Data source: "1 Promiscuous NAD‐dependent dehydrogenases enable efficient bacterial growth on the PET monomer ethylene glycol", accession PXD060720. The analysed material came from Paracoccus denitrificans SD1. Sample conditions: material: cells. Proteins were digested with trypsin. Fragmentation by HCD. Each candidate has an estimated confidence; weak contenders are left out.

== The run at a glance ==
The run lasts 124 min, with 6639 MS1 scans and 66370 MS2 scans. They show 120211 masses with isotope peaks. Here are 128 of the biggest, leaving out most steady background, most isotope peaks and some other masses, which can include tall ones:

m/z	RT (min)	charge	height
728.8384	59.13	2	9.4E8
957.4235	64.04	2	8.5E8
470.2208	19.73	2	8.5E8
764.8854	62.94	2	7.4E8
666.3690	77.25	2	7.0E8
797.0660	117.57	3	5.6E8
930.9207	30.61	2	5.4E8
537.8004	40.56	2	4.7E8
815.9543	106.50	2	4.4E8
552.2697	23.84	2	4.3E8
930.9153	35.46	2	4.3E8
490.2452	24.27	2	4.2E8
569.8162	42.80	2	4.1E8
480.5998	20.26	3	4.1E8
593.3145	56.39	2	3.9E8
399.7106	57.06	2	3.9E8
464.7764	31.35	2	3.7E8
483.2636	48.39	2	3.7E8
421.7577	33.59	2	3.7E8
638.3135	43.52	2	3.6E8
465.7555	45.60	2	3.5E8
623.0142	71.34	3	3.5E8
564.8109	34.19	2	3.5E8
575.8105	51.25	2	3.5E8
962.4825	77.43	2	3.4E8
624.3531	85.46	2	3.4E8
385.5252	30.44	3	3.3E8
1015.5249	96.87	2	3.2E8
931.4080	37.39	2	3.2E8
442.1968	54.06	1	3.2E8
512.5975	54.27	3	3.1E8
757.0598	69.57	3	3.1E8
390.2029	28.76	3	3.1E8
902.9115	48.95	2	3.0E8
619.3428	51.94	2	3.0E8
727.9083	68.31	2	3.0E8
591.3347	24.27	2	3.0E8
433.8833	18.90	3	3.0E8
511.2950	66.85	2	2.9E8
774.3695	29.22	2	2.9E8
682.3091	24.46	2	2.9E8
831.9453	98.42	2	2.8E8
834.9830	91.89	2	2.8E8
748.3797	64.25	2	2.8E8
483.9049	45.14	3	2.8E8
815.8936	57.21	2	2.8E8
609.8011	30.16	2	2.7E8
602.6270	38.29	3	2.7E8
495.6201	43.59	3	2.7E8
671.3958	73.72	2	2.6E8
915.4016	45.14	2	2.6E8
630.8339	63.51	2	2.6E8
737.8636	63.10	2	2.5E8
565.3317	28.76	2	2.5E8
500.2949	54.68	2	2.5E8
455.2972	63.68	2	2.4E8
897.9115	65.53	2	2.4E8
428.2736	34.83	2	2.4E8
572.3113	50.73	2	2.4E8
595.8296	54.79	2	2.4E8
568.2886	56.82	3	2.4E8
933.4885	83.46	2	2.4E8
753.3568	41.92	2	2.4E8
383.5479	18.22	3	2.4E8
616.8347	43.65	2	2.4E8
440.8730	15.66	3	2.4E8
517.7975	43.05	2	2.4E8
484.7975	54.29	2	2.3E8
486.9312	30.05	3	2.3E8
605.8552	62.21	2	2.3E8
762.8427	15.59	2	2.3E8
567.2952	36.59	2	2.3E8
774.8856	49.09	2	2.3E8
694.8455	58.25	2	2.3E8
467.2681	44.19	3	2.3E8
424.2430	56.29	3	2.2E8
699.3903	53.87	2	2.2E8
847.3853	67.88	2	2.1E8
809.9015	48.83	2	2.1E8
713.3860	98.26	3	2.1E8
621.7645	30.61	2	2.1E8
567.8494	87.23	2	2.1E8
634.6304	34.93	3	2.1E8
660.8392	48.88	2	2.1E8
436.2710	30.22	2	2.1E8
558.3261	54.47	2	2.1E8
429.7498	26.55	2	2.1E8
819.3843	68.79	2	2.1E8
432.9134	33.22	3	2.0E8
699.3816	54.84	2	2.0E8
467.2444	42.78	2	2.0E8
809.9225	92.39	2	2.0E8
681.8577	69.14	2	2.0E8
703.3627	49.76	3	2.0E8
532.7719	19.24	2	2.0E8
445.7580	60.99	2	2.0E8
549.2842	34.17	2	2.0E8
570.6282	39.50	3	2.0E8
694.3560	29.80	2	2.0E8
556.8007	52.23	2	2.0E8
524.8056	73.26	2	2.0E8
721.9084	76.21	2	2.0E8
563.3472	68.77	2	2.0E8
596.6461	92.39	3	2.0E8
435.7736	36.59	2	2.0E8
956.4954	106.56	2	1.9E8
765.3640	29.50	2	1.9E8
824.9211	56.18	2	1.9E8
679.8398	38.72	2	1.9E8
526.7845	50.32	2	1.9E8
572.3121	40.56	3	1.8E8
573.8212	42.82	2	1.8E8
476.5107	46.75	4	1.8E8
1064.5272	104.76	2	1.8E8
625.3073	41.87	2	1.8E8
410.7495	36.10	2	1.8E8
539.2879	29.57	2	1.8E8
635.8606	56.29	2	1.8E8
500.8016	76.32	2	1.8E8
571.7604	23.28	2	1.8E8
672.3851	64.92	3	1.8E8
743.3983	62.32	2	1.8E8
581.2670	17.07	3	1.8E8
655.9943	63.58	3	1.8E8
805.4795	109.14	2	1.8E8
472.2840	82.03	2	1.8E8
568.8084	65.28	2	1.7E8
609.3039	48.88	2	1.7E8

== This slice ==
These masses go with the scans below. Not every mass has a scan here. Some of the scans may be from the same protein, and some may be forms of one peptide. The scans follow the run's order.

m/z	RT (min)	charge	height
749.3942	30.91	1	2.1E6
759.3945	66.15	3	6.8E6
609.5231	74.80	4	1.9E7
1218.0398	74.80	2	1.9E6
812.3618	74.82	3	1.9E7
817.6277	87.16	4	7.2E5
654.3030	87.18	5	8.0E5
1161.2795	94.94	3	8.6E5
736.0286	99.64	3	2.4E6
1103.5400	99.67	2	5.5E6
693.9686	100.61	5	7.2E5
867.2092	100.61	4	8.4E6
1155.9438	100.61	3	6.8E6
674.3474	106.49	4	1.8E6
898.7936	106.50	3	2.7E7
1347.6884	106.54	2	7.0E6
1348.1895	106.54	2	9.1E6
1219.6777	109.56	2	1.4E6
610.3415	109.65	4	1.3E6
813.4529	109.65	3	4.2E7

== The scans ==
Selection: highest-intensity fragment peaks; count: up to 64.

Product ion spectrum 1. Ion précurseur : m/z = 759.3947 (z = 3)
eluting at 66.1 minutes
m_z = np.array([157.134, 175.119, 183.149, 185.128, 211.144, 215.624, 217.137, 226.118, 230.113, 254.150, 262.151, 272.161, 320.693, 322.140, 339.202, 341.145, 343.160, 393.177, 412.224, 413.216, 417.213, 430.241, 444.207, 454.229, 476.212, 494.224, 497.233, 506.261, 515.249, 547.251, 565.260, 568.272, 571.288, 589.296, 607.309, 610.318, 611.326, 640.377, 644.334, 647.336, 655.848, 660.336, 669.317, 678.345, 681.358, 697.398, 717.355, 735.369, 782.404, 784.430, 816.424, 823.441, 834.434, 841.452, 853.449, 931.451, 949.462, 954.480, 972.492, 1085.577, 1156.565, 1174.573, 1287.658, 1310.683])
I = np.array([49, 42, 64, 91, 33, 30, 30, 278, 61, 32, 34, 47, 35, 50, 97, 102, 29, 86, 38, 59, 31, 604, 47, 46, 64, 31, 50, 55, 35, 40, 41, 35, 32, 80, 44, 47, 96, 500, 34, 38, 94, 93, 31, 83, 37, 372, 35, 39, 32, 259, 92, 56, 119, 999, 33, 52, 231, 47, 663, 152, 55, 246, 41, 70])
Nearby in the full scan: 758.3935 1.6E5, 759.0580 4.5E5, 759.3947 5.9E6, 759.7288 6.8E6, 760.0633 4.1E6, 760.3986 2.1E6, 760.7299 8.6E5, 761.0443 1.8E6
Peak labels:
175.119: y1 +R
262.151: y2 +S
430.241: y4 +PA
215.624: y4++
640.377: y6 +PI
320.693: y6++
697.398: y7 +G
185.128: b2 +IA
272.161: b3 +S
506.261: b5 +YA
607.309: b6 +T
678.345: b7 +A
735.369: b8 +G
834.434: b9 +V
949.462: b10 +D
1174.573: b12 +PQ
1287.658: b13 +I
413.216: y4-NH3
254.150: b3-H2O
417.213: b4-H2O
589.296: b6-H2O
660.336: b7-H2O
717.355: b8-H2O
816.424: b9-H2O
931.451: b10-H2O
1156.565: b12-H2O
157.134: a2
183.149: int. PI-CO
211.144: int. PI
226.118: int. PQ
230.113: int. TAG
322.140: int. ASY
339.202: int. PQI
341.145: int. DPQ
343.160: int. AGVD
393.177: int. ASYA
454.229: int. DPQI
Proposed peptide: IASYATAGVDPQIMGTGPIPASR with an M+3 precursor (0.99)
Protein: a variant or close relative of Acetyl-CoA acetyltransferase (Pden_2026, A1B3M4)

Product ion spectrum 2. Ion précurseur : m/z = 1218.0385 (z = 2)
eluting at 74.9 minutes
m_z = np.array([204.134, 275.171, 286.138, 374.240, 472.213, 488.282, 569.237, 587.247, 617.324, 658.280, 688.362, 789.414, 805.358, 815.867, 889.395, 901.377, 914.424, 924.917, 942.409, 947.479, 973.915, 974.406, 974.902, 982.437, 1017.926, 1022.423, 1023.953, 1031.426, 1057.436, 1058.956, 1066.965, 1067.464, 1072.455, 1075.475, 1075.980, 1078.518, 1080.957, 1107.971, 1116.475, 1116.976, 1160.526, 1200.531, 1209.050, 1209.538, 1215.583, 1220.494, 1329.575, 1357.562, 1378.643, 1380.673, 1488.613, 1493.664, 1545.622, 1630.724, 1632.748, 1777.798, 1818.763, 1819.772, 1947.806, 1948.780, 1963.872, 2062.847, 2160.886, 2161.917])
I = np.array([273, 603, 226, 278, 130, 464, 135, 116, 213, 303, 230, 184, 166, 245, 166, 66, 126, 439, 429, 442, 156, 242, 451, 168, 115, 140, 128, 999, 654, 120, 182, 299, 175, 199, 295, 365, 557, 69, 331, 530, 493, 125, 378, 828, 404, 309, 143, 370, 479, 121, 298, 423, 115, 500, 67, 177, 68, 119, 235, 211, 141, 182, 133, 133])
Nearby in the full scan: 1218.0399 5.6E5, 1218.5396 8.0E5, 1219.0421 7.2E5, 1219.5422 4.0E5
Peak labels:
204.134: y2 +GK
275.171: y3 +A
374.240: y4 +V
488.282: y5 +N
617.324: y6 +E
688.362: y7 +A
789.414: y8 +T
947.479: y10 +GT
1078.518: y11 +M
1215.583: y12 +H
1378.643: y13 +Y
1493.664: y14 +D
1630.724: y15 +H
815.867: y15++
1777.798: y16 +F
889.395: y16++
924.917: y17++ +A
1963.872: y18 +D
982.437: y18++
1075.475: y19++ +W
1160.526: y21++ +GL
286.138: b3 +DGL
472.213: b4 +W
587.247: b5 +D
658.280: b6 +A
805.358: b7 +F
942.409: b8 +H
1057.436: b9 +D
1220.494: b10 +Y
1357.562: b11 +H
1488.613: b12 +M
1545.622: b13 +G
1818.763: b16 +TTA
1947.806: b17 +E
974.406: b17++
1031.426: b18++ +N
2160.886: b19 +V
1080.957: b19++
1116.475: b20++ +A
973.915: y18-NH3++
1066.965: y19-NH3++
569.237: b5-H2O
1022.423: b18-H2O++
1072.455: b19-NH3++
1107.971: b20-NH3++
1209.050: precursor-H2O++
1209.538: precursor-NH3++
974.902: b17++ isotope
1067.464: y19-NH3++ isotope
1075.980: y19++ isotope
1116.976: b20++ isotope
1819.772: b16 isotope
Proposed peptide: DGLWDAFHDYHMGTTAENVAGK (0.99)
Protein: Acetyl-CoA acetyltransferase (Pden_2026, A1B3M4)

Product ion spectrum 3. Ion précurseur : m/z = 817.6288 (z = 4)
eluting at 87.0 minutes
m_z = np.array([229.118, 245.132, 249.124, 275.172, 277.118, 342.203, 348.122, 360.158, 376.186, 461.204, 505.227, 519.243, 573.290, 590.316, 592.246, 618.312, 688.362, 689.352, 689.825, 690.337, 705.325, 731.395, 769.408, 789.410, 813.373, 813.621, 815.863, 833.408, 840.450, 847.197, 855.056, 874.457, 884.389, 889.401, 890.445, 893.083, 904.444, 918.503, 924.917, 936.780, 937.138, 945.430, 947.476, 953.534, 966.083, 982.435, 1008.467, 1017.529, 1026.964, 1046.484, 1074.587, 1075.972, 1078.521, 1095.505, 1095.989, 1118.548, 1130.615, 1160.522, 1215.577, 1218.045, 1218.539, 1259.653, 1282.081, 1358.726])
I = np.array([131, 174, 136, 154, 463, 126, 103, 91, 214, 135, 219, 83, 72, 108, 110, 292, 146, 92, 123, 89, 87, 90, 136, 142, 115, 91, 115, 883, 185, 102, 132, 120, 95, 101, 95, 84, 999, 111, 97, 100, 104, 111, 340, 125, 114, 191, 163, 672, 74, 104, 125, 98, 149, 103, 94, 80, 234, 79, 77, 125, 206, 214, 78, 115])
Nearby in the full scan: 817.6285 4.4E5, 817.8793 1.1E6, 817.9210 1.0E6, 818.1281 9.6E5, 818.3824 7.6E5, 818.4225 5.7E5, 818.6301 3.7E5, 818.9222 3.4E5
Relative to scan 2, this peptide measures about 832.42 Da heavier. Recurring here: that scan's y10, y11, y12, y15++, y16++, y17++, y18++ and y21++. Moved by the same mass: scan 2's b3 to 1118.548 (b10 here).
Peak labels:
275.172: y3 +AGK
688.362: y7
789.410: y8 +T
890.445: y9 +T
947.476: y10 +G
1078.521: y11 +M
1215.577: y12 +H
689.825: y13++ +Y
815.863: y15++ +HD
889.401: y16++ +F
924.917: y17++ +A
982.435: y18++ +D
1160.522: y21++ +GLW
1218.045: y22++ +D
1282.081: y23++ +K
855.056: y23+++
1008.467: y27+++
245.132: b2 +ML
360.158: b3 +D
461.204: b4 +T
592.246: b5 +M
705.325: b6 +I
1118.548: b10
945.430: b16++
1026.964: b17++ +Y
1095.505: b18++ +H
884.389: b23+++
813.373: precursor-NH3++++
348.122: int. DTM
813.621: precursor-NH3++++ isotope
1218.539: y22++ isotope
Proposed peptide: MLDTMIKDGLWDAFHDYHMGTTAENVAGK (0.99)
Protein: Acetyl-CoA acetyltransferase (Pden_2026, A1B3M4)
Probable co-eluting peptide: FEVELIAPIAM[+15.9949]EEK [z=2] - b2 277.118, b3 376.186, b4 505.227, b5 618.312, b6 731.395, y7 833.408, y8 904.444, y9 1017.529, y10 1130.615, y11 1259.653, y12 1358.726

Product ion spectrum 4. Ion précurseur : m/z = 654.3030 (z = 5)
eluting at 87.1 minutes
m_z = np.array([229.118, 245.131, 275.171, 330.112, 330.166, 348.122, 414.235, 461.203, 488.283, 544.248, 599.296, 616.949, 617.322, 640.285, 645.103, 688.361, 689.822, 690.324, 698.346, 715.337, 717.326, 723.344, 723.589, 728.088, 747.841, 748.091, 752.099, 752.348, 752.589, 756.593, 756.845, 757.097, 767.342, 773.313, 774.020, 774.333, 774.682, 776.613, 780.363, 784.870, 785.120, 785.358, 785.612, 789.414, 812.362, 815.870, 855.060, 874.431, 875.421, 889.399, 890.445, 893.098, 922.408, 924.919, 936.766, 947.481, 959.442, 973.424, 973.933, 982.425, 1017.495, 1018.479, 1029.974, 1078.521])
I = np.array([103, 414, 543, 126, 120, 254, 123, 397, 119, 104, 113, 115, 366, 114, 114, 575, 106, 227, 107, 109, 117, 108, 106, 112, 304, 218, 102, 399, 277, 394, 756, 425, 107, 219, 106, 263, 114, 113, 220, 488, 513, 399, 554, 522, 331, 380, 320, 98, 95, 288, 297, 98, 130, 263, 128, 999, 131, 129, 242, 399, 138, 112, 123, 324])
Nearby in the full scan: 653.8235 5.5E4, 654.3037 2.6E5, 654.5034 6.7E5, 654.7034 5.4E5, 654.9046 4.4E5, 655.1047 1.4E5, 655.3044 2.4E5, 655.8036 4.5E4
The same neutral mass as scan 3, in a different charge state and at about the same time. Recurring here: that scan's y10, y11, y13++, y15++, y16++, y17++, y18++ and y23+++.
Peak labels:
275.171: y3 +AGK
488.283: y5 +NV
617.322: y6 +E
688.361: y7 +A
789.414: y8 +T
890.445: y9 +T
947.481: y10 +G
1078.521: y11 +M
689.822: y13++ +YH
815.870: y15++ +HD
544.248: y15+++
889.399: y16++ +F
924.919: y17++ +A
616.949: y17+++
982.425: y18++ +D
717.326: y19+++ +W
774.020: y21+++ +GL
812.362: y22+++ +D
855.060: y23+++ +K
245.131: b2 +ML
461.203: b4 +DT
774.333: b19+++
599.296: y12-H2O++
973.424: y18-H2O++
973.933: y18-NH3++
229.118: int. LD
330.112: int. DTM-H2O
330.166: int. LDT
348.122: int. DTM
414.235: int. IKDG
Proposed peptide: MLDTMIKDGLWDAFHDYHMGTTAENVAGK (0.99)
Protein: Acetyl-CoA acetyltransferase (Pden_2026, A1B3M4)

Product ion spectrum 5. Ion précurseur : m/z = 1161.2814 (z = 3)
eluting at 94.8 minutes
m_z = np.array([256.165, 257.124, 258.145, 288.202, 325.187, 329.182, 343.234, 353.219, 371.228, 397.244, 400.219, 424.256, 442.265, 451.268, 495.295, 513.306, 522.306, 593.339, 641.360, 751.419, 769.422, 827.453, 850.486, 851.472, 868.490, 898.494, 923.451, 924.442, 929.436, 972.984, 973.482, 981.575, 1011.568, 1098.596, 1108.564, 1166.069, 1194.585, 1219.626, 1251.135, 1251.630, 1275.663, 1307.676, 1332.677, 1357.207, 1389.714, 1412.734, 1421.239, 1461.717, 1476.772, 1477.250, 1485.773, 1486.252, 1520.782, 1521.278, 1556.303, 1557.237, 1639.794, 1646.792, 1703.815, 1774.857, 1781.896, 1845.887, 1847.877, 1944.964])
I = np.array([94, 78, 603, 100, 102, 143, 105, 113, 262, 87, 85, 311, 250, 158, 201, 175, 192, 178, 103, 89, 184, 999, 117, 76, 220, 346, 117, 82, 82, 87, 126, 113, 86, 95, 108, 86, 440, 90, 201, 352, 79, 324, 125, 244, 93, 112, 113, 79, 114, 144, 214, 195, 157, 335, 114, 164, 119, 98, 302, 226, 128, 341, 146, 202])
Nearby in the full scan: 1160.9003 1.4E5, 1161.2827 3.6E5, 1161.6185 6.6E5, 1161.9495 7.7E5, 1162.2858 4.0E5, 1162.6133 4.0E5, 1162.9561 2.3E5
Peak labels:
288.202: y2 +IR
451.268: y3 +Y
522.306: y4 +A
593.339: y5 +A
827.453: y7 +PH
898.494: y8 +A
1011.568: y9 +L
1098.596: y10 +S
1332.677: y12 +SM[+15.9949]
1461.717: y13 +E
1646.792: y15 +GQ
1703.815: y16 +G
1774.857: y17 +A
1845.887: y18 +A
923.451: y18++
1944.964: y19 +V
972.984: y19++
1108.564: y22++ +ATV
1166.069: y23++ +D
1194.585: y24++ +G
1251.135: y25++ +L
1307.676: y26++ +L
1357.207: y27++ +V
1421.239: y28++ +Q
1520.782: y30++ +AQ
1556.303: y31++ +A
258.145: b3 +SVA
371.228: b4 +L
442.265: b5 +A
513.306: b6 +A
641.360: b7 +Q
769.422: b8 +Q
868.490: b9 +V
981.575: b10 +L
1781.896: y18-CH4SO
1275.663: y26-CH4SO++
1412.734: y28-NH3++
1476.772: y29-NH3++
353.219: b4-H2O
424.256: b5-H2O
495.295: b6-H2O
751.419: b8-H2O
850.486: b9-H2O
851.472: b9-NH3
343.234: a4
256.165: int. ALA
257.124: int. QQ
973.482: y19++ isotope
1251.630: y25++ isotope
1521.278: y30++ isotope
Proposed peptide: SVALAAQQVLLGDATVVAAGGQESM[+15.9949]SLAPHAAYIR (0.90)
Protein: Acetyl-CoA acetyltransferase (Pden_2026, A1B3M4)

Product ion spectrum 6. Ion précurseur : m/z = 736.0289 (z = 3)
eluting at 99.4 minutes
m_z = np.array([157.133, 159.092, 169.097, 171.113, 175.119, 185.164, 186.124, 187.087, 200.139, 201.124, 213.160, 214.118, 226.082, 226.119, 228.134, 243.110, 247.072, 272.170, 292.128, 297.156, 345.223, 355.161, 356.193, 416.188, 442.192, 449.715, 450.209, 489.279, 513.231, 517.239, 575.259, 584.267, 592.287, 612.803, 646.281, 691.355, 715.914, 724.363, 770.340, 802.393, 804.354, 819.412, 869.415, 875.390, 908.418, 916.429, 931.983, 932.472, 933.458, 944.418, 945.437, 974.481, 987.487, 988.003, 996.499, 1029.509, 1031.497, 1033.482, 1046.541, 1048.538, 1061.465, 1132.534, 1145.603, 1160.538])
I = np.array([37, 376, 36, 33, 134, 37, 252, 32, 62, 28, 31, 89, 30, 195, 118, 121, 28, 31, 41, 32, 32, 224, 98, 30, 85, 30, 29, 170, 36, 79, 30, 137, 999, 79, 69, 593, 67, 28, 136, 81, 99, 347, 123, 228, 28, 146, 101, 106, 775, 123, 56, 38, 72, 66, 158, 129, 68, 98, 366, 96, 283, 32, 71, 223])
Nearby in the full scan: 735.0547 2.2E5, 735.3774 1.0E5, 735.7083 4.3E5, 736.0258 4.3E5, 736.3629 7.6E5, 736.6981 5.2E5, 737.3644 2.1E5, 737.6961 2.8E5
Peak labels:
175.119: y1 +R
345.223: y3 +GL
489.279: y5 +GS
592.287: y6 +C
691.355: y7 +V
819.412: y8 +Q
933.458: y9 +N
1046.541: y10 +I
1145.603: y11 +V
292.128: b3 +AGY
517.239: b5 +PQ
646.281: b6 +E
804.354: b8 +SA
875.390: b9 +A
1061.465: b10 +W
1160.538: b11 +V
575.259: y6-NH3
802.393: y8-NH3
916.429: y9-NH3
1029.509: y10-NH3
171.113: int. GL
185.164: int. VI-CO
200.139: int. IN-CO
213.160: int. VI
226.119: int. PQ
228.134: int. IN
243.110: int. NQ
355.161: int. PQE
356.193: int. INQ
442.192: int. PQES
513.231: int. PQESA
584.267: int. PQESAA
159.092: immonium W
Proposed peptide: AGYPQESAAWVINQVCGSGLR (0.90)
Protein: Acetyl-CoA acetyltransferase (Pden_2026, A1B3M4)

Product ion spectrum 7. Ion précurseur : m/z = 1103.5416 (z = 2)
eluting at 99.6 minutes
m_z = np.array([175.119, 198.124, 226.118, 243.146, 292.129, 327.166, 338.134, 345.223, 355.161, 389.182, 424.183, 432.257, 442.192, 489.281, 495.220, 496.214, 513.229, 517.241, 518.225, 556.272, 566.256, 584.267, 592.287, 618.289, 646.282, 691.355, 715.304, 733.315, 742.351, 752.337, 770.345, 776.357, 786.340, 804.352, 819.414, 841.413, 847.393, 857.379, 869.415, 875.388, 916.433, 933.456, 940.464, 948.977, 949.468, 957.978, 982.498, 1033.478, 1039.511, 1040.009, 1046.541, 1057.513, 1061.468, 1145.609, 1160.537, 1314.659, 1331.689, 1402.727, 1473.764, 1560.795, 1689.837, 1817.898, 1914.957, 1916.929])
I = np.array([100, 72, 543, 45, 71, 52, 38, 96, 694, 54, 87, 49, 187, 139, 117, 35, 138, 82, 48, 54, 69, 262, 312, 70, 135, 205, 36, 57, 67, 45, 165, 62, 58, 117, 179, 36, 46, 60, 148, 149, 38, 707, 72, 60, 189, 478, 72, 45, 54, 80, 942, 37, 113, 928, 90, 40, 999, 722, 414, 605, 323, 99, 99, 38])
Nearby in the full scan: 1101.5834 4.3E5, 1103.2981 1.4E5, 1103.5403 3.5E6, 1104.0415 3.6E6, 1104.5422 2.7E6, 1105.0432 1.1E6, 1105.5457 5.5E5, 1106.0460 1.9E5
The same neutral mass as scan 6, at another charge and at about the same time. The peaks in common include that scan's y3, y5, y6, y7, y8, y9, y10 and y11.
Peak labels:
175.119: y1 +R
345.223: y3 +GL
432.257: y4 +S
489.281: y5 +G
592.287: y6 +C
691.355: y7 +V
819.414: y8 +Q
933.456: y9 +N
1046.541: y10 +I
1145.609: y11 +V
1331.689: y12 +W
1402.727: y13 +A
1473.764: y14 +A
1560.795: y15 +S
1689.837: y16 +E
1817.898: y17 +Q
1914.957: y18 +P
957.978: y18++
1039.511: y19++ +Y
292.129: b3 +AGY
389.182: b4 +P
517.241: b5 +Q
646.282: b6 +E
733.315: b7 +S
804.352: b8 +A
875.388: b9 +A
1061.468: b10 +W
1160.537: b11 +V
916.433: y9-NH3
1314.659: y12-NH3
948.977: y18-H2O++
949.468: y18-NH3++
715.304: b7-H2O
786.340: b8-H2O
857.379: b9-H2O
618.289: a6
776.357: a8
847.393: a9
1033.478: a10
198.124: int. PQ-CO
226.118: int. PQ
355.161: int. PQE
442.192: int. PQES
513.229: int. PQESA
518.225: int. YPQE
584.267: int. PQESAA
1040.009: y19++ isotope
Proposed peptide: AGYPQESAAWVINQVCGSGLR (0.90)
Protein: Acetyl-CoA acetyltransferase (Pden_2026, A1B3M4)

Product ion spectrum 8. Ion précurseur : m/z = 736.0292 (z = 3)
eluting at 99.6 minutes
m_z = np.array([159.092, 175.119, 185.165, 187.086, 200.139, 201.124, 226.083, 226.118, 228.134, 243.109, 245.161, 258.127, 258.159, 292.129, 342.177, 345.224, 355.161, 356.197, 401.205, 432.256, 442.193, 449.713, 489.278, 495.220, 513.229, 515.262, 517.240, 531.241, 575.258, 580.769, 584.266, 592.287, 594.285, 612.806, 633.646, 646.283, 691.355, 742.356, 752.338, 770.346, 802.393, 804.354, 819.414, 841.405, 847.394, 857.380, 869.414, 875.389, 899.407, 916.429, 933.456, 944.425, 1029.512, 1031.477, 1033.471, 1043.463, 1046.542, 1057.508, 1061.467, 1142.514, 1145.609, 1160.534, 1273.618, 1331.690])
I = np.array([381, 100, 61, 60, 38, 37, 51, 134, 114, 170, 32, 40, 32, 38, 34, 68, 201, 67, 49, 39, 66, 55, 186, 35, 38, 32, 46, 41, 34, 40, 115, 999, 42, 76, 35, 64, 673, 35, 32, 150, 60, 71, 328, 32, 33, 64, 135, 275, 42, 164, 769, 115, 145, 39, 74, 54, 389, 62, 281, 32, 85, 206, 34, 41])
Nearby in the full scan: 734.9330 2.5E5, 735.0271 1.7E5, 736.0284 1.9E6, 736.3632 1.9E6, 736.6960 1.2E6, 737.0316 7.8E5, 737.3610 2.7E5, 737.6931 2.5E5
Same precursor as scan 6 and at about the same time. Shared peaks include scan 6's y3, y5, y6, y7, y8, y9, y10 and y11.
Peak labels:
175.119: y1 +R
345.224: y3 +GL
432.256: y4 +S
489.278: y5 +G
592.287: y6 +C
691.355: y7 +V
819.414: y8 +Q
933.456: y9 +N
1046.542: y10 +I
1145.609: y11 +V
1331.690: y12 +W
292.129: b3 +AGY
517.240: b5 +PQ
646.283: b6 +E
804.354: b8 +SA
875.389: b9 +A
1061.467: b10 +W
1160.534: b11 +V
1273.618: b12 +I
575.258: y6-NH3
802.393: y8-NH3
401.205: y8-H2O++
916.429: y9-NH3
1029.512: y10-NH3
515.262: y10-NH3++
857.380: b9-H2O
1043.463: b10-H2O
847.394: a9
1033.471: a10
200.139: int. IN-CO
226.118: int. PQ
228.134: int. IN
243.109: int. NQ
342.177: int. NQV
355.161: int. PQE
442.193: int. PQES
513.229: int. PQESA
584.266: int. PQESAA
159.092: immonium W
Proposed peptide: AGYPQESAAWVINQVCGSGLR (0.90)
Protein: Acetyl-CoA acetyltransferase (Pden_2026, A1B3M4)

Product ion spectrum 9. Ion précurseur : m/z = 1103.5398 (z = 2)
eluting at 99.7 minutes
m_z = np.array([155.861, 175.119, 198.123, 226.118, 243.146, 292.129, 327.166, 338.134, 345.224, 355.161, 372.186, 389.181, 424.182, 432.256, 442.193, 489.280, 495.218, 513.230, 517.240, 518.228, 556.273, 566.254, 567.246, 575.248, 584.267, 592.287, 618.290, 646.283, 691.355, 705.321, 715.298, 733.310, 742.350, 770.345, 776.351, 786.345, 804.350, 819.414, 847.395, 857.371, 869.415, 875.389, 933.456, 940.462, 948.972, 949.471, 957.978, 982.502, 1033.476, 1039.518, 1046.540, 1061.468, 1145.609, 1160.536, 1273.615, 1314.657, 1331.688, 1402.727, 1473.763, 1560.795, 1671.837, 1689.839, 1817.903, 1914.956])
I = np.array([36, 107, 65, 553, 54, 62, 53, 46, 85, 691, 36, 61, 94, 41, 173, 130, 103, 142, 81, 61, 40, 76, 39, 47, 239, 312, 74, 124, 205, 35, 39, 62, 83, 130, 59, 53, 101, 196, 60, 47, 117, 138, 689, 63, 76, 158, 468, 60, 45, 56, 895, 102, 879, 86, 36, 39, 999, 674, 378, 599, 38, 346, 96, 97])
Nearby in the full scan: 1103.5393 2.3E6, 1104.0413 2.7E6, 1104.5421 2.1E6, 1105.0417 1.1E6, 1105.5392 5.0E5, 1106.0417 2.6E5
The same neutral mass as scan 6, at another charge and at about the same time. Shared peaks include that scan's y3, y5, y6, y7, y8, y9, y10 and y11.
Peak labels:
175.119: y1 +R
345.224: y3 +GL
432.256: y4 +S
489.280: y5 +G
592.287: y6 +C
691.355: y7 +V
819.414: y8 +Q
933.456: y9 +N
1046.540: y10 +I
1145.609: y11 +V
1331.688: y12 +W
1402.727: y13 +A
1473.763: y14 +A
1560.795: y15 +S
1689.839: y16 +E
1817.903: y17 +Q
1914.956: y18 +P
957.978: y18++
1039.518: y19++ +Y
292.129: b3 +AGY
389.181: b4 +P
517.240: b5 +Q
646.283: b6 +E
733.310: b7 +S
804.350: b8 +A
875.389: b9 +A
1061.468: b10 +W
1160.536: b11 +V
1273.615: b12 +I
1314.657: y12-NH3
1671.837: y16-H2O
948.972: y18-H2O++
949.471: y18-NH3++
715.298: b7-H2O
786.345: b8-H2O
857.371: b9-H2O
618.290: a6
705.321: a7
847.395: a9
1033.476: a10
198.123: int. PQ-CO
226.118: int. PQ
355.161: int. PQE
442.193: int. PQES
513.230: int. PQESA
518.228: int. YPQE
584.267: int. PQESAA
Proposed peptide: AGYPQESAAWVINQVCGSGLR (0.90)
Protein: Acetyl-CoA acetyltransferase (Pden_2026, A1B3M4)

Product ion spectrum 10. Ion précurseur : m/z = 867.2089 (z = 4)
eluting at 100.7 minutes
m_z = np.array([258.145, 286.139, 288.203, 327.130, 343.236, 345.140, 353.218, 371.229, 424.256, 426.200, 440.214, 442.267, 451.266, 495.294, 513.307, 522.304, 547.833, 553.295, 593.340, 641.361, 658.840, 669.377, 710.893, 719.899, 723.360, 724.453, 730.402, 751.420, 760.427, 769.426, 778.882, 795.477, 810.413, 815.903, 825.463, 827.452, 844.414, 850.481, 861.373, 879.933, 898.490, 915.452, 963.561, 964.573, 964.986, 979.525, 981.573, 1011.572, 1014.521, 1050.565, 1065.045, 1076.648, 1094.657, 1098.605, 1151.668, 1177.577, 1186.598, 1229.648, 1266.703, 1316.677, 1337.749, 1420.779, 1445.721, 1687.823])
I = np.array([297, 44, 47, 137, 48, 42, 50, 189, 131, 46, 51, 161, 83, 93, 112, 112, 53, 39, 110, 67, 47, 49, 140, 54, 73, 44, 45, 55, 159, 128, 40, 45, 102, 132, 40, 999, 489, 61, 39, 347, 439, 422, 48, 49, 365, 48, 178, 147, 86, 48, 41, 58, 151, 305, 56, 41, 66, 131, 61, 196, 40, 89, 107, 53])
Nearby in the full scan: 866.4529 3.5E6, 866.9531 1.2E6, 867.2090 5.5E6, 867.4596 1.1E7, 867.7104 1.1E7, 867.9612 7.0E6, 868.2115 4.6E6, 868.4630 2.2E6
Against scan 5, the neutral mass is about 16.02 Da lighter. The peaks in common include that scan's y2, y3, y4, y5, y7, y8, y9 and y10. Moved by the same mass, divided by the ion's charge: scan 5's y12 to 1316.677, y13 to 1445.721, y16 to 1687.823, y18++ to 915.452, y19++ to 964.986.
Peak labels:
288.203: y2 +IR
451.266: y3 +Y
522.304: y4 +A
593.340: y5 +A
730.402: y6 +H
827.452: y7 +P
898.490: y8 +A
1011.572: y9 +L
1098.605: y10 +S
1229.648: y11 +M
1316.677: y12 +S
658.840: y12++
1445.721: y13 +E
723.360: y13++
815.903: y15++ +GQ
1687.823: y16 +G
844.414: y16++
879.933: y17++ +A
915.452: y18++ +A
964.986: y19++ +V
1014.521: y20++ +V
1065.045: y21++ +T
258.145: b3 +SVA
371.229: b4 +L
442.267: b5 +A
513.307: b6 +A
641.361: b7 +Q
769.426: b8 +Q
981.573: b10 +VL
1094.657: b11 +L
1151.668: b12 +G
1266.703: b13 +D
1337.749: b14 +A
778.882: y14-NH3++
1177.577: y24-H2O++
353.218: b4-H2O
424.256: b5-H2O
495.294: b6-H2O
850.481: b9-H2O
963.561: b10-H2O
1076.648: b11-H2O
1420.779: b15-H2O
343.236: a4
286.139: int. LGD
327.130: int. QES-H2O
345.140: int. QES
964.573: b10-H2O isotope
Proposed peptide: SVALAAQQVLLGDATVVAAGGQESMSLAPHAAYIR (0.99)
Protein: Acetyl-CoA acetyltransferase (Pden_2026, A1B3M4)

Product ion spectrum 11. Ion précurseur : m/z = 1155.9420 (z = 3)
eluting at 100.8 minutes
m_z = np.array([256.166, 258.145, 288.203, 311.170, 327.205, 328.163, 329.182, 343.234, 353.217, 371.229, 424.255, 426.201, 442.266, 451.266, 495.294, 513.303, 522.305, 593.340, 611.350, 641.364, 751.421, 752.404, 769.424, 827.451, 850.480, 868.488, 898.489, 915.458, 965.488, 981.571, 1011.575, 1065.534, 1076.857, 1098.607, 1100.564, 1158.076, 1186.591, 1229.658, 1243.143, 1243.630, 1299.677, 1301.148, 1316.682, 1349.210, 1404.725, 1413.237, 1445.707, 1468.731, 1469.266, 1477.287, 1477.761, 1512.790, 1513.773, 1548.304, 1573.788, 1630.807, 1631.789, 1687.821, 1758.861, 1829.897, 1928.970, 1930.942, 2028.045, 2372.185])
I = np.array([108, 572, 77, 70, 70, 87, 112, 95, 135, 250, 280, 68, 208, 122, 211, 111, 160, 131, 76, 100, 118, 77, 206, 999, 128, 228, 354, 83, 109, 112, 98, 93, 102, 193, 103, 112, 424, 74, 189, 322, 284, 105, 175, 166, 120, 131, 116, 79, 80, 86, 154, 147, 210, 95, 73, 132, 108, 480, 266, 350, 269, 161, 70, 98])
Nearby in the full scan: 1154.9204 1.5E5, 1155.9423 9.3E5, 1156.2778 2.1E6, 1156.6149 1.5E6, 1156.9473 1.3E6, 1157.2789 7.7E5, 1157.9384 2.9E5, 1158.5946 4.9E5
The same neutral mass as scan 10, in a different charge state and at about the same time. Shared peaks include scan 10's y8, y9, y10, y11, y12, y13, y16 and y18++.
Peak labels:
288.203: y2 +IR
451.266: y3 +Y
522.305: y4 +A
593.340: y5 +A
827.451: y7 +PH
898.489: y8 +A
1011.575: y9 +L
1098.607: y10 +S
1229.658: y11 +M
1316.682: y12 +S
1445.707: y13 +E
1573.788: y14 +Q
1630.807: y15 +G
1687.821: y16 +G
1758.861: y17 +A
1829.897: y18 +A
915.458: y18++
1928.970: y19 +V
2028.045: y20 +V
1100.564: y22++ +AT
1158.076: y23++ +D
2372.185: y24 +G
1186.591: y24++
1243.143: y25++ +L
1299.677: y26++ +L
1349.210: y27++ +V
1413.237: y28++ +Q
1512.790: y30++ +AQ
1548.304: y31++ +A
258.145: b3 +SVA
371.229: b4 +L
442.266: b5 +A
513.303: b6 +A
641.364: b7 +Q
769.424: b8 +Q
868.488: b9 +V
981.571: b10 +L
1404.725: y28-NH3++
353.217: b4-H2O
424.255: b5-H2O
495.294: b6-H2O
751.421: b8-H2O
752.404: b8-NH3
850.480: b9-H2O
343.234: a4
256.166: int. ALA
327.205: int. ALAA
328.163: int. AQQ
Proposed peptide: SVALAAQQVLLGDATVVAAGGQESMSLAPHAAYIR (0.99)
Protein: Acetyl-CoA acetyltransferase (Pden_2026, A1B3M4)

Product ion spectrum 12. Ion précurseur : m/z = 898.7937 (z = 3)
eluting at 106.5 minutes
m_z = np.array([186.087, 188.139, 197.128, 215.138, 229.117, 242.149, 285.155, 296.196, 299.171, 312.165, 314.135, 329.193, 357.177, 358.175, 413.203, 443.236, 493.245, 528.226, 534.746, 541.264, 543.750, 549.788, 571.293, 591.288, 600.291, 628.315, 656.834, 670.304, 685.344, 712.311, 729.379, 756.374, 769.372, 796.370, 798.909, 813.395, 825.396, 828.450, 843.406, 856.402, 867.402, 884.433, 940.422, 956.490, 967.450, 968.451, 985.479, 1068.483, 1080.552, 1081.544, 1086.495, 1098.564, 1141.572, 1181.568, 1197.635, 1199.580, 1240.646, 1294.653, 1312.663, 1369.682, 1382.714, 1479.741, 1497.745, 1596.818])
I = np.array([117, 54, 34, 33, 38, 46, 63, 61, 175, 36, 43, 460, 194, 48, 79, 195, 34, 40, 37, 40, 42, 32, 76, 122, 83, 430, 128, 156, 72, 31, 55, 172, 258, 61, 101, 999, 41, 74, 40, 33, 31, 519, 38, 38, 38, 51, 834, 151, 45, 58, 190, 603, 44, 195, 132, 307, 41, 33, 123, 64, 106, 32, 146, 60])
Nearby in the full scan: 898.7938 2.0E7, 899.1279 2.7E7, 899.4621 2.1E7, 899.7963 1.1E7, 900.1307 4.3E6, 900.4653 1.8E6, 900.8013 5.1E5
Peak labels:
329.193: y3 +PGR
443.236: y4 +N
571.293: y5 +Q
628.315: y6 +G
756.374: y7 +Q
813.395: y8 +G
884.433: y9 +A
985.479: y10 +T
493.245: y10++
1098.564: y11 +L
549.788: y11++
1197.635: y12 +V
1382.714: y14 +GQ
242.149: b3 +AGI
357.177: b4 +D
541.264: b6 +PS
670.304: b7 +E
769.372: b8 +V
856.402: b9 +S
1086.495: b11 +ET
1199.580: b12 +I
1312.663: b13 +L
1369.682: b14 +G
1497.745: b15 +Q
1596.818: b16 +V
312.165: y3-NH3
796.370: y8-NH3
867.402: y9-NH3
968.451: y10-NH3
1080.552: y11-H2O
1081.544: y11-NH3
1068.483: b11-H2O
1181.568: b12-H2O
1294.653: b13-H2O
1479.741: b15-H2O
186.087: int. GQ
197.128: int. TI-H2O
215.138: int. TI
229.117: int. ID
285.155: int. GQV
299.171: int. LGQ
314.135: int. PSE
358.175: int. TAGQ
413.203: int. IDPS
Proposed peptide: AGIDPSEVSETILGQVLTAGQGQNPGR (0.99)
Protein: Acetyl-CoA acetyltransferase (Pden_2026, A1B3M4)

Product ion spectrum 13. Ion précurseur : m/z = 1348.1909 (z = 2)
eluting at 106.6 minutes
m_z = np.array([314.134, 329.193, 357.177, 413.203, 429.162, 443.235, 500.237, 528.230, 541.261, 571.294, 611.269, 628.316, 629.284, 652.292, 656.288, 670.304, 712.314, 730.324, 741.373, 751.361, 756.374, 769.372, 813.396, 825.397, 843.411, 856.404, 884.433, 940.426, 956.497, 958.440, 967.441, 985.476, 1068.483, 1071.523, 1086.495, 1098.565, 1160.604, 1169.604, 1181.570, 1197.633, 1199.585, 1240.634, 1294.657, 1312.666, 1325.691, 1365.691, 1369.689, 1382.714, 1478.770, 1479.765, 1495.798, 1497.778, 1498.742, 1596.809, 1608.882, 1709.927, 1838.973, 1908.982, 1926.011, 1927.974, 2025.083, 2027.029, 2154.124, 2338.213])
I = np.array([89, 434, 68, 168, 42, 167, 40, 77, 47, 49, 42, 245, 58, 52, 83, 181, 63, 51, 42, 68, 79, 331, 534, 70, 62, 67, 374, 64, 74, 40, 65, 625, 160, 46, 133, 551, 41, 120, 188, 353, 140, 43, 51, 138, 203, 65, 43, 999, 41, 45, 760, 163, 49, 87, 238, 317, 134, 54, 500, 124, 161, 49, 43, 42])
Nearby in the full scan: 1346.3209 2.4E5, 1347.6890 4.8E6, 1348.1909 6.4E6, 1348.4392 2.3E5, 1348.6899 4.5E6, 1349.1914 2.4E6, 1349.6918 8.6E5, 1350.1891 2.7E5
Peak labels:
329.193: y3 +PGR
443.235: y4 +N
571.294: y5 +Q
628.316: y6 +G
756.374: y7 +Q
813.396: y8 +G
884.433: y9 +A
985.476: y10 +T
1098.565: y11 +L
1197.633: y12 +V
1325.691: y13 +Q
1382.714: y14 +G
1495.798: y15 +L
1608.882: y16 +I
1838.973: y18 +ET
1926.011: y19 +S
2025.083: y20 +V
2154.124: y21 +E
2338.213: y23 +PS
1169.604: y23++
357.177: b4
541.261: b6 +PS
670.304: b7 +E
769.372: b8 +V
856.404: b9 +S
1086.495: b11 +ET
1199.585: b12 +I
1312.666: b13 +L
1369.689: b14 +G
1596.809: b16 +QV
1365.691: y14-NH3
1478.770: y15-NH3
1908.982: y19-NH3
1160.604: y23-H2O++
652.292: b7-H2O
751.361: b8-H2O
967.441: b10-H2O
1068.483: b11-H2O
1181.570: b12-H2O
1294.657: b13-H2O
741.373: a8
314.134: int. PSE
413.203: int. IDPS
429.162: int. DPSE
500.237: int. PSEVS
1479.765: y15-NH3 isotope
Proposed peptide: AGIDPSEVSETILGQVLTAGQGQNPGR with an M+1 precursor (0.99)
Protein: Acetyl-CoA acetyltransferase (Pden_2026, A1B3M4)

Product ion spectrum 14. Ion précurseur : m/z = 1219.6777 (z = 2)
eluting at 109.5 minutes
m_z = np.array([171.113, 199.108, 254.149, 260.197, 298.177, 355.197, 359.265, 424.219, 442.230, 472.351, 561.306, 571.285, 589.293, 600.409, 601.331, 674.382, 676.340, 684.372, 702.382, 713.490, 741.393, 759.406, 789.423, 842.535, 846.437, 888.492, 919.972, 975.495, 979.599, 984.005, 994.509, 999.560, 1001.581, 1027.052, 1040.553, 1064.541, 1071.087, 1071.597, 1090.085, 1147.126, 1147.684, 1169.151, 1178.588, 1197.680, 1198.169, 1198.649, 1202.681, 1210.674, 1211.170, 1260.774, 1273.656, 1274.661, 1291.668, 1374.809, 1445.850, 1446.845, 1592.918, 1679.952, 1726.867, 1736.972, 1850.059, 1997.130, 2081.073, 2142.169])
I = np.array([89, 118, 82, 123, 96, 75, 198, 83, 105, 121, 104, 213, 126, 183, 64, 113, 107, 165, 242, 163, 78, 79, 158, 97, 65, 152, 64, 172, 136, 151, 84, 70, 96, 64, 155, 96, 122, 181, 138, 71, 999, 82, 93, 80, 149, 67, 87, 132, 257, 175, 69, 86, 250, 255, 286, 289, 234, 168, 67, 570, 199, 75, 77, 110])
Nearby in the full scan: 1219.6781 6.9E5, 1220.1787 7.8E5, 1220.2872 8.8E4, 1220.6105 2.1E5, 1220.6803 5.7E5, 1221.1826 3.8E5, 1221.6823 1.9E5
Peak labels:
260.197: y2 +LK
359.265: y3 +V
472.351: y4 +I
600.409: y6 +GA
713.490: y7 +L
842.535: y8 +E
979.599: y9 +H
1147.684: y11 +PA
1260.774: y12 +L
1374.809: y13 +N
1445.850: y14 +A
1592.918: y15 +F
1679.952: y16 +S
1736.972: y17 +G
1850.059: y18 +L
1997.130: y19 +F
1071.087: y21++ +GS
1169.151: y23++ +PV
199.108: b2 +TP
298.177: b3 +V
355.197: b4 +G
442.230: b5 +S
589.293: b6 +F
702.382: b7 +L
759.406: b8 +G
846.437: b9 +S
1064.541: b11 +FA
1178.588: b12 +N
1291.668: b13 +L
919.972: b18++
984.005: b20++ +GA
1040.553: b21++ +I
1090.085: b22++ +V
424.219: b5-H2O
571.285: b6-H2O
684.372: b7-H2O
741.393: b8-H2O
975.495: b10-H2O
1273.656: b13-H2O
171.113: a2
561.306: a6
1210.674: precursor-H2O++
1211.170: precursor-NH3++
254.149: int. PVG
601.331: int. PVGSFL
1071.597: y21++ isotope
1274.661: b13-H2O isotope
1446.845: y14 isotope
Proposed peptide: TPVGSFLGSFANLPAHELGAIVLK (0.99)
Protein: Acetyl-CoA acetyltransferase (Pden_2026, A1B3M4)

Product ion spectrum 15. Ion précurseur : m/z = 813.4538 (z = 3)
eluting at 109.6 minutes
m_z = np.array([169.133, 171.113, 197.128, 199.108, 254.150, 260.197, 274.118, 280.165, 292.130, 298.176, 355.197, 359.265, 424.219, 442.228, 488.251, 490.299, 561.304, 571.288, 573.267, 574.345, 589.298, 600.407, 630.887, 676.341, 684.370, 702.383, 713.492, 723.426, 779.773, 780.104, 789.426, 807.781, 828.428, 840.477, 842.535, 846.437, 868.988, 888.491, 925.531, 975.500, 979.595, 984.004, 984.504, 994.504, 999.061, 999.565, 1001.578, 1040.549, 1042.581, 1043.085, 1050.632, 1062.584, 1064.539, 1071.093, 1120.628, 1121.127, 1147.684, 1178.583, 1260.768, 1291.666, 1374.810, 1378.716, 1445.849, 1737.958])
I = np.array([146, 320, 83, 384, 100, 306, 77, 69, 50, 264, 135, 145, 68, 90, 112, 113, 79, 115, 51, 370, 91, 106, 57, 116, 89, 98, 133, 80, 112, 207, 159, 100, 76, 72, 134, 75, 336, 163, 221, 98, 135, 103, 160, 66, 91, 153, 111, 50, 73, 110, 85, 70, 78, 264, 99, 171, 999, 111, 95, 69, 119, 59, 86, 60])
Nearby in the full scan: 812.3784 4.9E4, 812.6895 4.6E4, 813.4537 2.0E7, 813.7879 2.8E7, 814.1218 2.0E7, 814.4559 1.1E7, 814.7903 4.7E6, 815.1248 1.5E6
Same neutral mass as scan 14, at another charge and at about the same time. Recurring here: that scan's y7, y8, y9, y11, y12, y13, y14 and y21++.
Peak labels:
260.197: y2 +LK
359.265: y3 +V
600.407: y6 +GAI
713.492: y7 +L
842.535: y8 +E
979.595: y9 +H
490.299: y9++
1050.632: y10 +A
1147.684: y11 +P
574.345: y11++
1260.768: y12 +L
630.887: y12++
1374.810: y13 +N
1445.849: y14 +A
723.426: y14++
840.477: y16++ +SF
868.988: y17++ +G
925.531: y18++ +L
999.061: y19++ +F
1042.581: y20++ +S
1071.093: y21++ +G
1120.628: y22++ +V
779.773: y23+++ +P
199.108: b2 +TP
298.176: b3 +V
355.197: b4 +G
442.228: b5 +S
589.298: b6 +F
702.383: b7 +L
846.437: b9 +GS
1064.539: b11 +FA
1178.583: b12 +N
1291.666: b13 +L
984.004: b20++
1040.549: b21++ +I
1062.584: y21-NH3++
280.165: b3-H2O
424.219: b5-H2O
571.288: b6-H2O
684.370: b7-H2O
828.428: b9-H2O
975.500: b10-H2O
171.113: a2
561.304: a6
807.781: precursor-NH3+++
169.133: int. PV-CO
197.128: int. PV
254.150: int. PVG
274.118: int. GSF-H2O
292.130: int. GSF
488.251: int. PVGSF
780.104: y23+++ isotope
984.504: b20++ isotope
999.565: y19++ isotope
1043.085: y20++ isotope
1121.127: y22++ isotope
Proposed peptide: TPVGSFLGSFANLPAHELGAIVLK (0.98)
Protein: Acetyl-CoA acetyltransferase (Pden_2026, A1B3M4)

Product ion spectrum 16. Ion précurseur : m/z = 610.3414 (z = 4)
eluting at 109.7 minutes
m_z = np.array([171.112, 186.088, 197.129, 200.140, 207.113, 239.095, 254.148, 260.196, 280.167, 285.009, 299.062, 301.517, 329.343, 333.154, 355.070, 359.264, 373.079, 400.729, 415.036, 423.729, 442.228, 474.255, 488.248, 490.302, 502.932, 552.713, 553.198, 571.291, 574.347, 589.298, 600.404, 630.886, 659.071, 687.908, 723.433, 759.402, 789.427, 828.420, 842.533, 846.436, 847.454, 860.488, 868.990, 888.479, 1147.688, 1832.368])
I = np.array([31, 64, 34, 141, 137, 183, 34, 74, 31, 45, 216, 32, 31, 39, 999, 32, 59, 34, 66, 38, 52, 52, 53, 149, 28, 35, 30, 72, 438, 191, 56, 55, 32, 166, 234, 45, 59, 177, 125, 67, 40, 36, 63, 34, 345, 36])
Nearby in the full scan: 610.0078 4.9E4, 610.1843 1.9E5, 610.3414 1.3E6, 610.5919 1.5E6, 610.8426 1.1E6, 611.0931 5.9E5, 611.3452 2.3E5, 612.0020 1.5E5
Same neutral mass as scan 15, in a different charge state and at about the same time. The peaks in common include that scan's y6, y8, y9++, y11, y11++, y12++, y14++ and y17++.
Peak labels:
260.196: y2 +LK
359.264: y3 +V
600.404: y6 +GAI
842.533: y8 +EL
490.302: y9++ +H
1147.688: y11 +PA
574.347: y11++
630.886: y12++ +L
687.908: y13++ +N
723.433: y14++ +A
868.990: y17++ +GSF
442.228: b5
589.298: b6 +F
759.402: b8 +LG
846.436: b9 +S
280.167: b3-H2O
571.291: b6-H2O
828.420: b9-H2O
171.112: a2
186.088: int. AN
197.129: int. PV
254.148: int. PVG
333.154: int. FAN
488.248: int. PVGSF
Proposed peptide: TPVGSFLGSFANLPAHELGAIVLK (0.99)
Protein: Acetyl-CoA acetyltransferase (Pden_2026, A1B3M4)

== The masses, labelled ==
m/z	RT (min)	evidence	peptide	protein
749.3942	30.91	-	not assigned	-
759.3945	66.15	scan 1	IASYATAGVDPQIMGTGPIPASR with an M+3 precursor	a variant or close relative of Acetyl-CoA acetyltransferase (A1B3M4)
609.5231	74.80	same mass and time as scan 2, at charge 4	DGLWDAFHDYHMGTTAENVAGK	Acetyl-CoA acetyltransferase (A1B3M4)
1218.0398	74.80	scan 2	DGLWDAFHDYHMGTTAENVAGK	Acetyl-CoA acetyltransferase (A1B3M4)
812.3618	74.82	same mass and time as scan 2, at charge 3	DGLWDAFHDYHMGTTAENVAGK	Acetyl-CoA acetyltransferase (A1B3M4)
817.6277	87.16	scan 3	MLDTMIKDGLWDAFHDYHMGTTAENVAGK	Acetyl-CoA acetyltransferase (A1B3M4)
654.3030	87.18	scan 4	MLDTMIKDGLWDAFHDYHMGTTAENVAGK	Acetyl-CoA acetyltransferase (A1B3M4)
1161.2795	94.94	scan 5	SVALAAQQVLLGDATVVAAGGQESM[+15.9949]SLAPHAAYIR	Acetyl-CoA acetyltransferase (A1B3M4)
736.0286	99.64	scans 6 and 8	AGYPQESAAWVINQVCGSGLR	Acetyl-CoA acetyltransferase (A1B3M4)
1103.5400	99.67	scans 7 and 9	AGYPQESAAWVINQVCGSGLR	Acetyl-CoA acetyltransferase (A1B3M4)
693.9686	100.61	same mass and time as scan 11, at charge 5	SVALAAQQVLLGDATVVAAGGQESMSLAPHAAYIR	Acetyl-CoA acetyltransferase (A1B3M4)
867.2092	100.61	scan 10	SVALAAQQVLLGDATVVAAGGQESMSLAPHAAYIR	Acetyl-CoA acetyltransferase (A1B3M4)
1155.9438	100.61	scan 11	SVALAAQQVLLGDATVVAAGGQESMSLAPHAAYIR	Acetyl-CoA acetyltransferase (A1B3M4)
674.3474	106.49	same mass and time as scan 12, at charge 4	AGIDPSEVSETILGQVLTAGQGQNPGR	Acetyl-CoA acetyltransferase (A1B3M4)
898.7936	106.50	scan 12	AGIDPSEVSETILGQVLTAGQGQNPGR	Acetyl-CoA acetyltransferase (A1B3M4)
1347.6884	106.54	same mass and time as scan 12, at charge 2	AGIDPSEVSETILGQVLTAGQGQNPGR	Acetyl-CoA acetyltransferase (A1B3M4)
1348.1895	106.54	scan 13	AGIDPSEVSETILGQVLTAGQGQNPGR with an M+1 precursor	Acetyl-CoA acetyltransferase (A1B3M4)
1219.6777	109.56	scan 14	TPVGSFLGSFANLPAHELGAIVLK	Acetyl-CoA acetyltransferase (A1B3M4)
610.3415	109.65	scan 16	TPVGSFLGSFANLPAHELGAIVLK	Acetyl-CoA acetyltransferase (A1B3M4)
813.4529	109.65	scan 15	TPVGSFLGSFANLPAHELGAIVLK	Acetyl-CoA acetyltransferase (A1B3M4)

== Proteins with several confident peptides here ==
- Scans 1, 2, 3, 4, 5, 6, 7, 8, 9, 10, 11, 12, 13, 14, 15 and 16: 7 peptides of Acetyl-CoA acetyltransferase (Pden_2026, A1B3M4) or of its close relatives.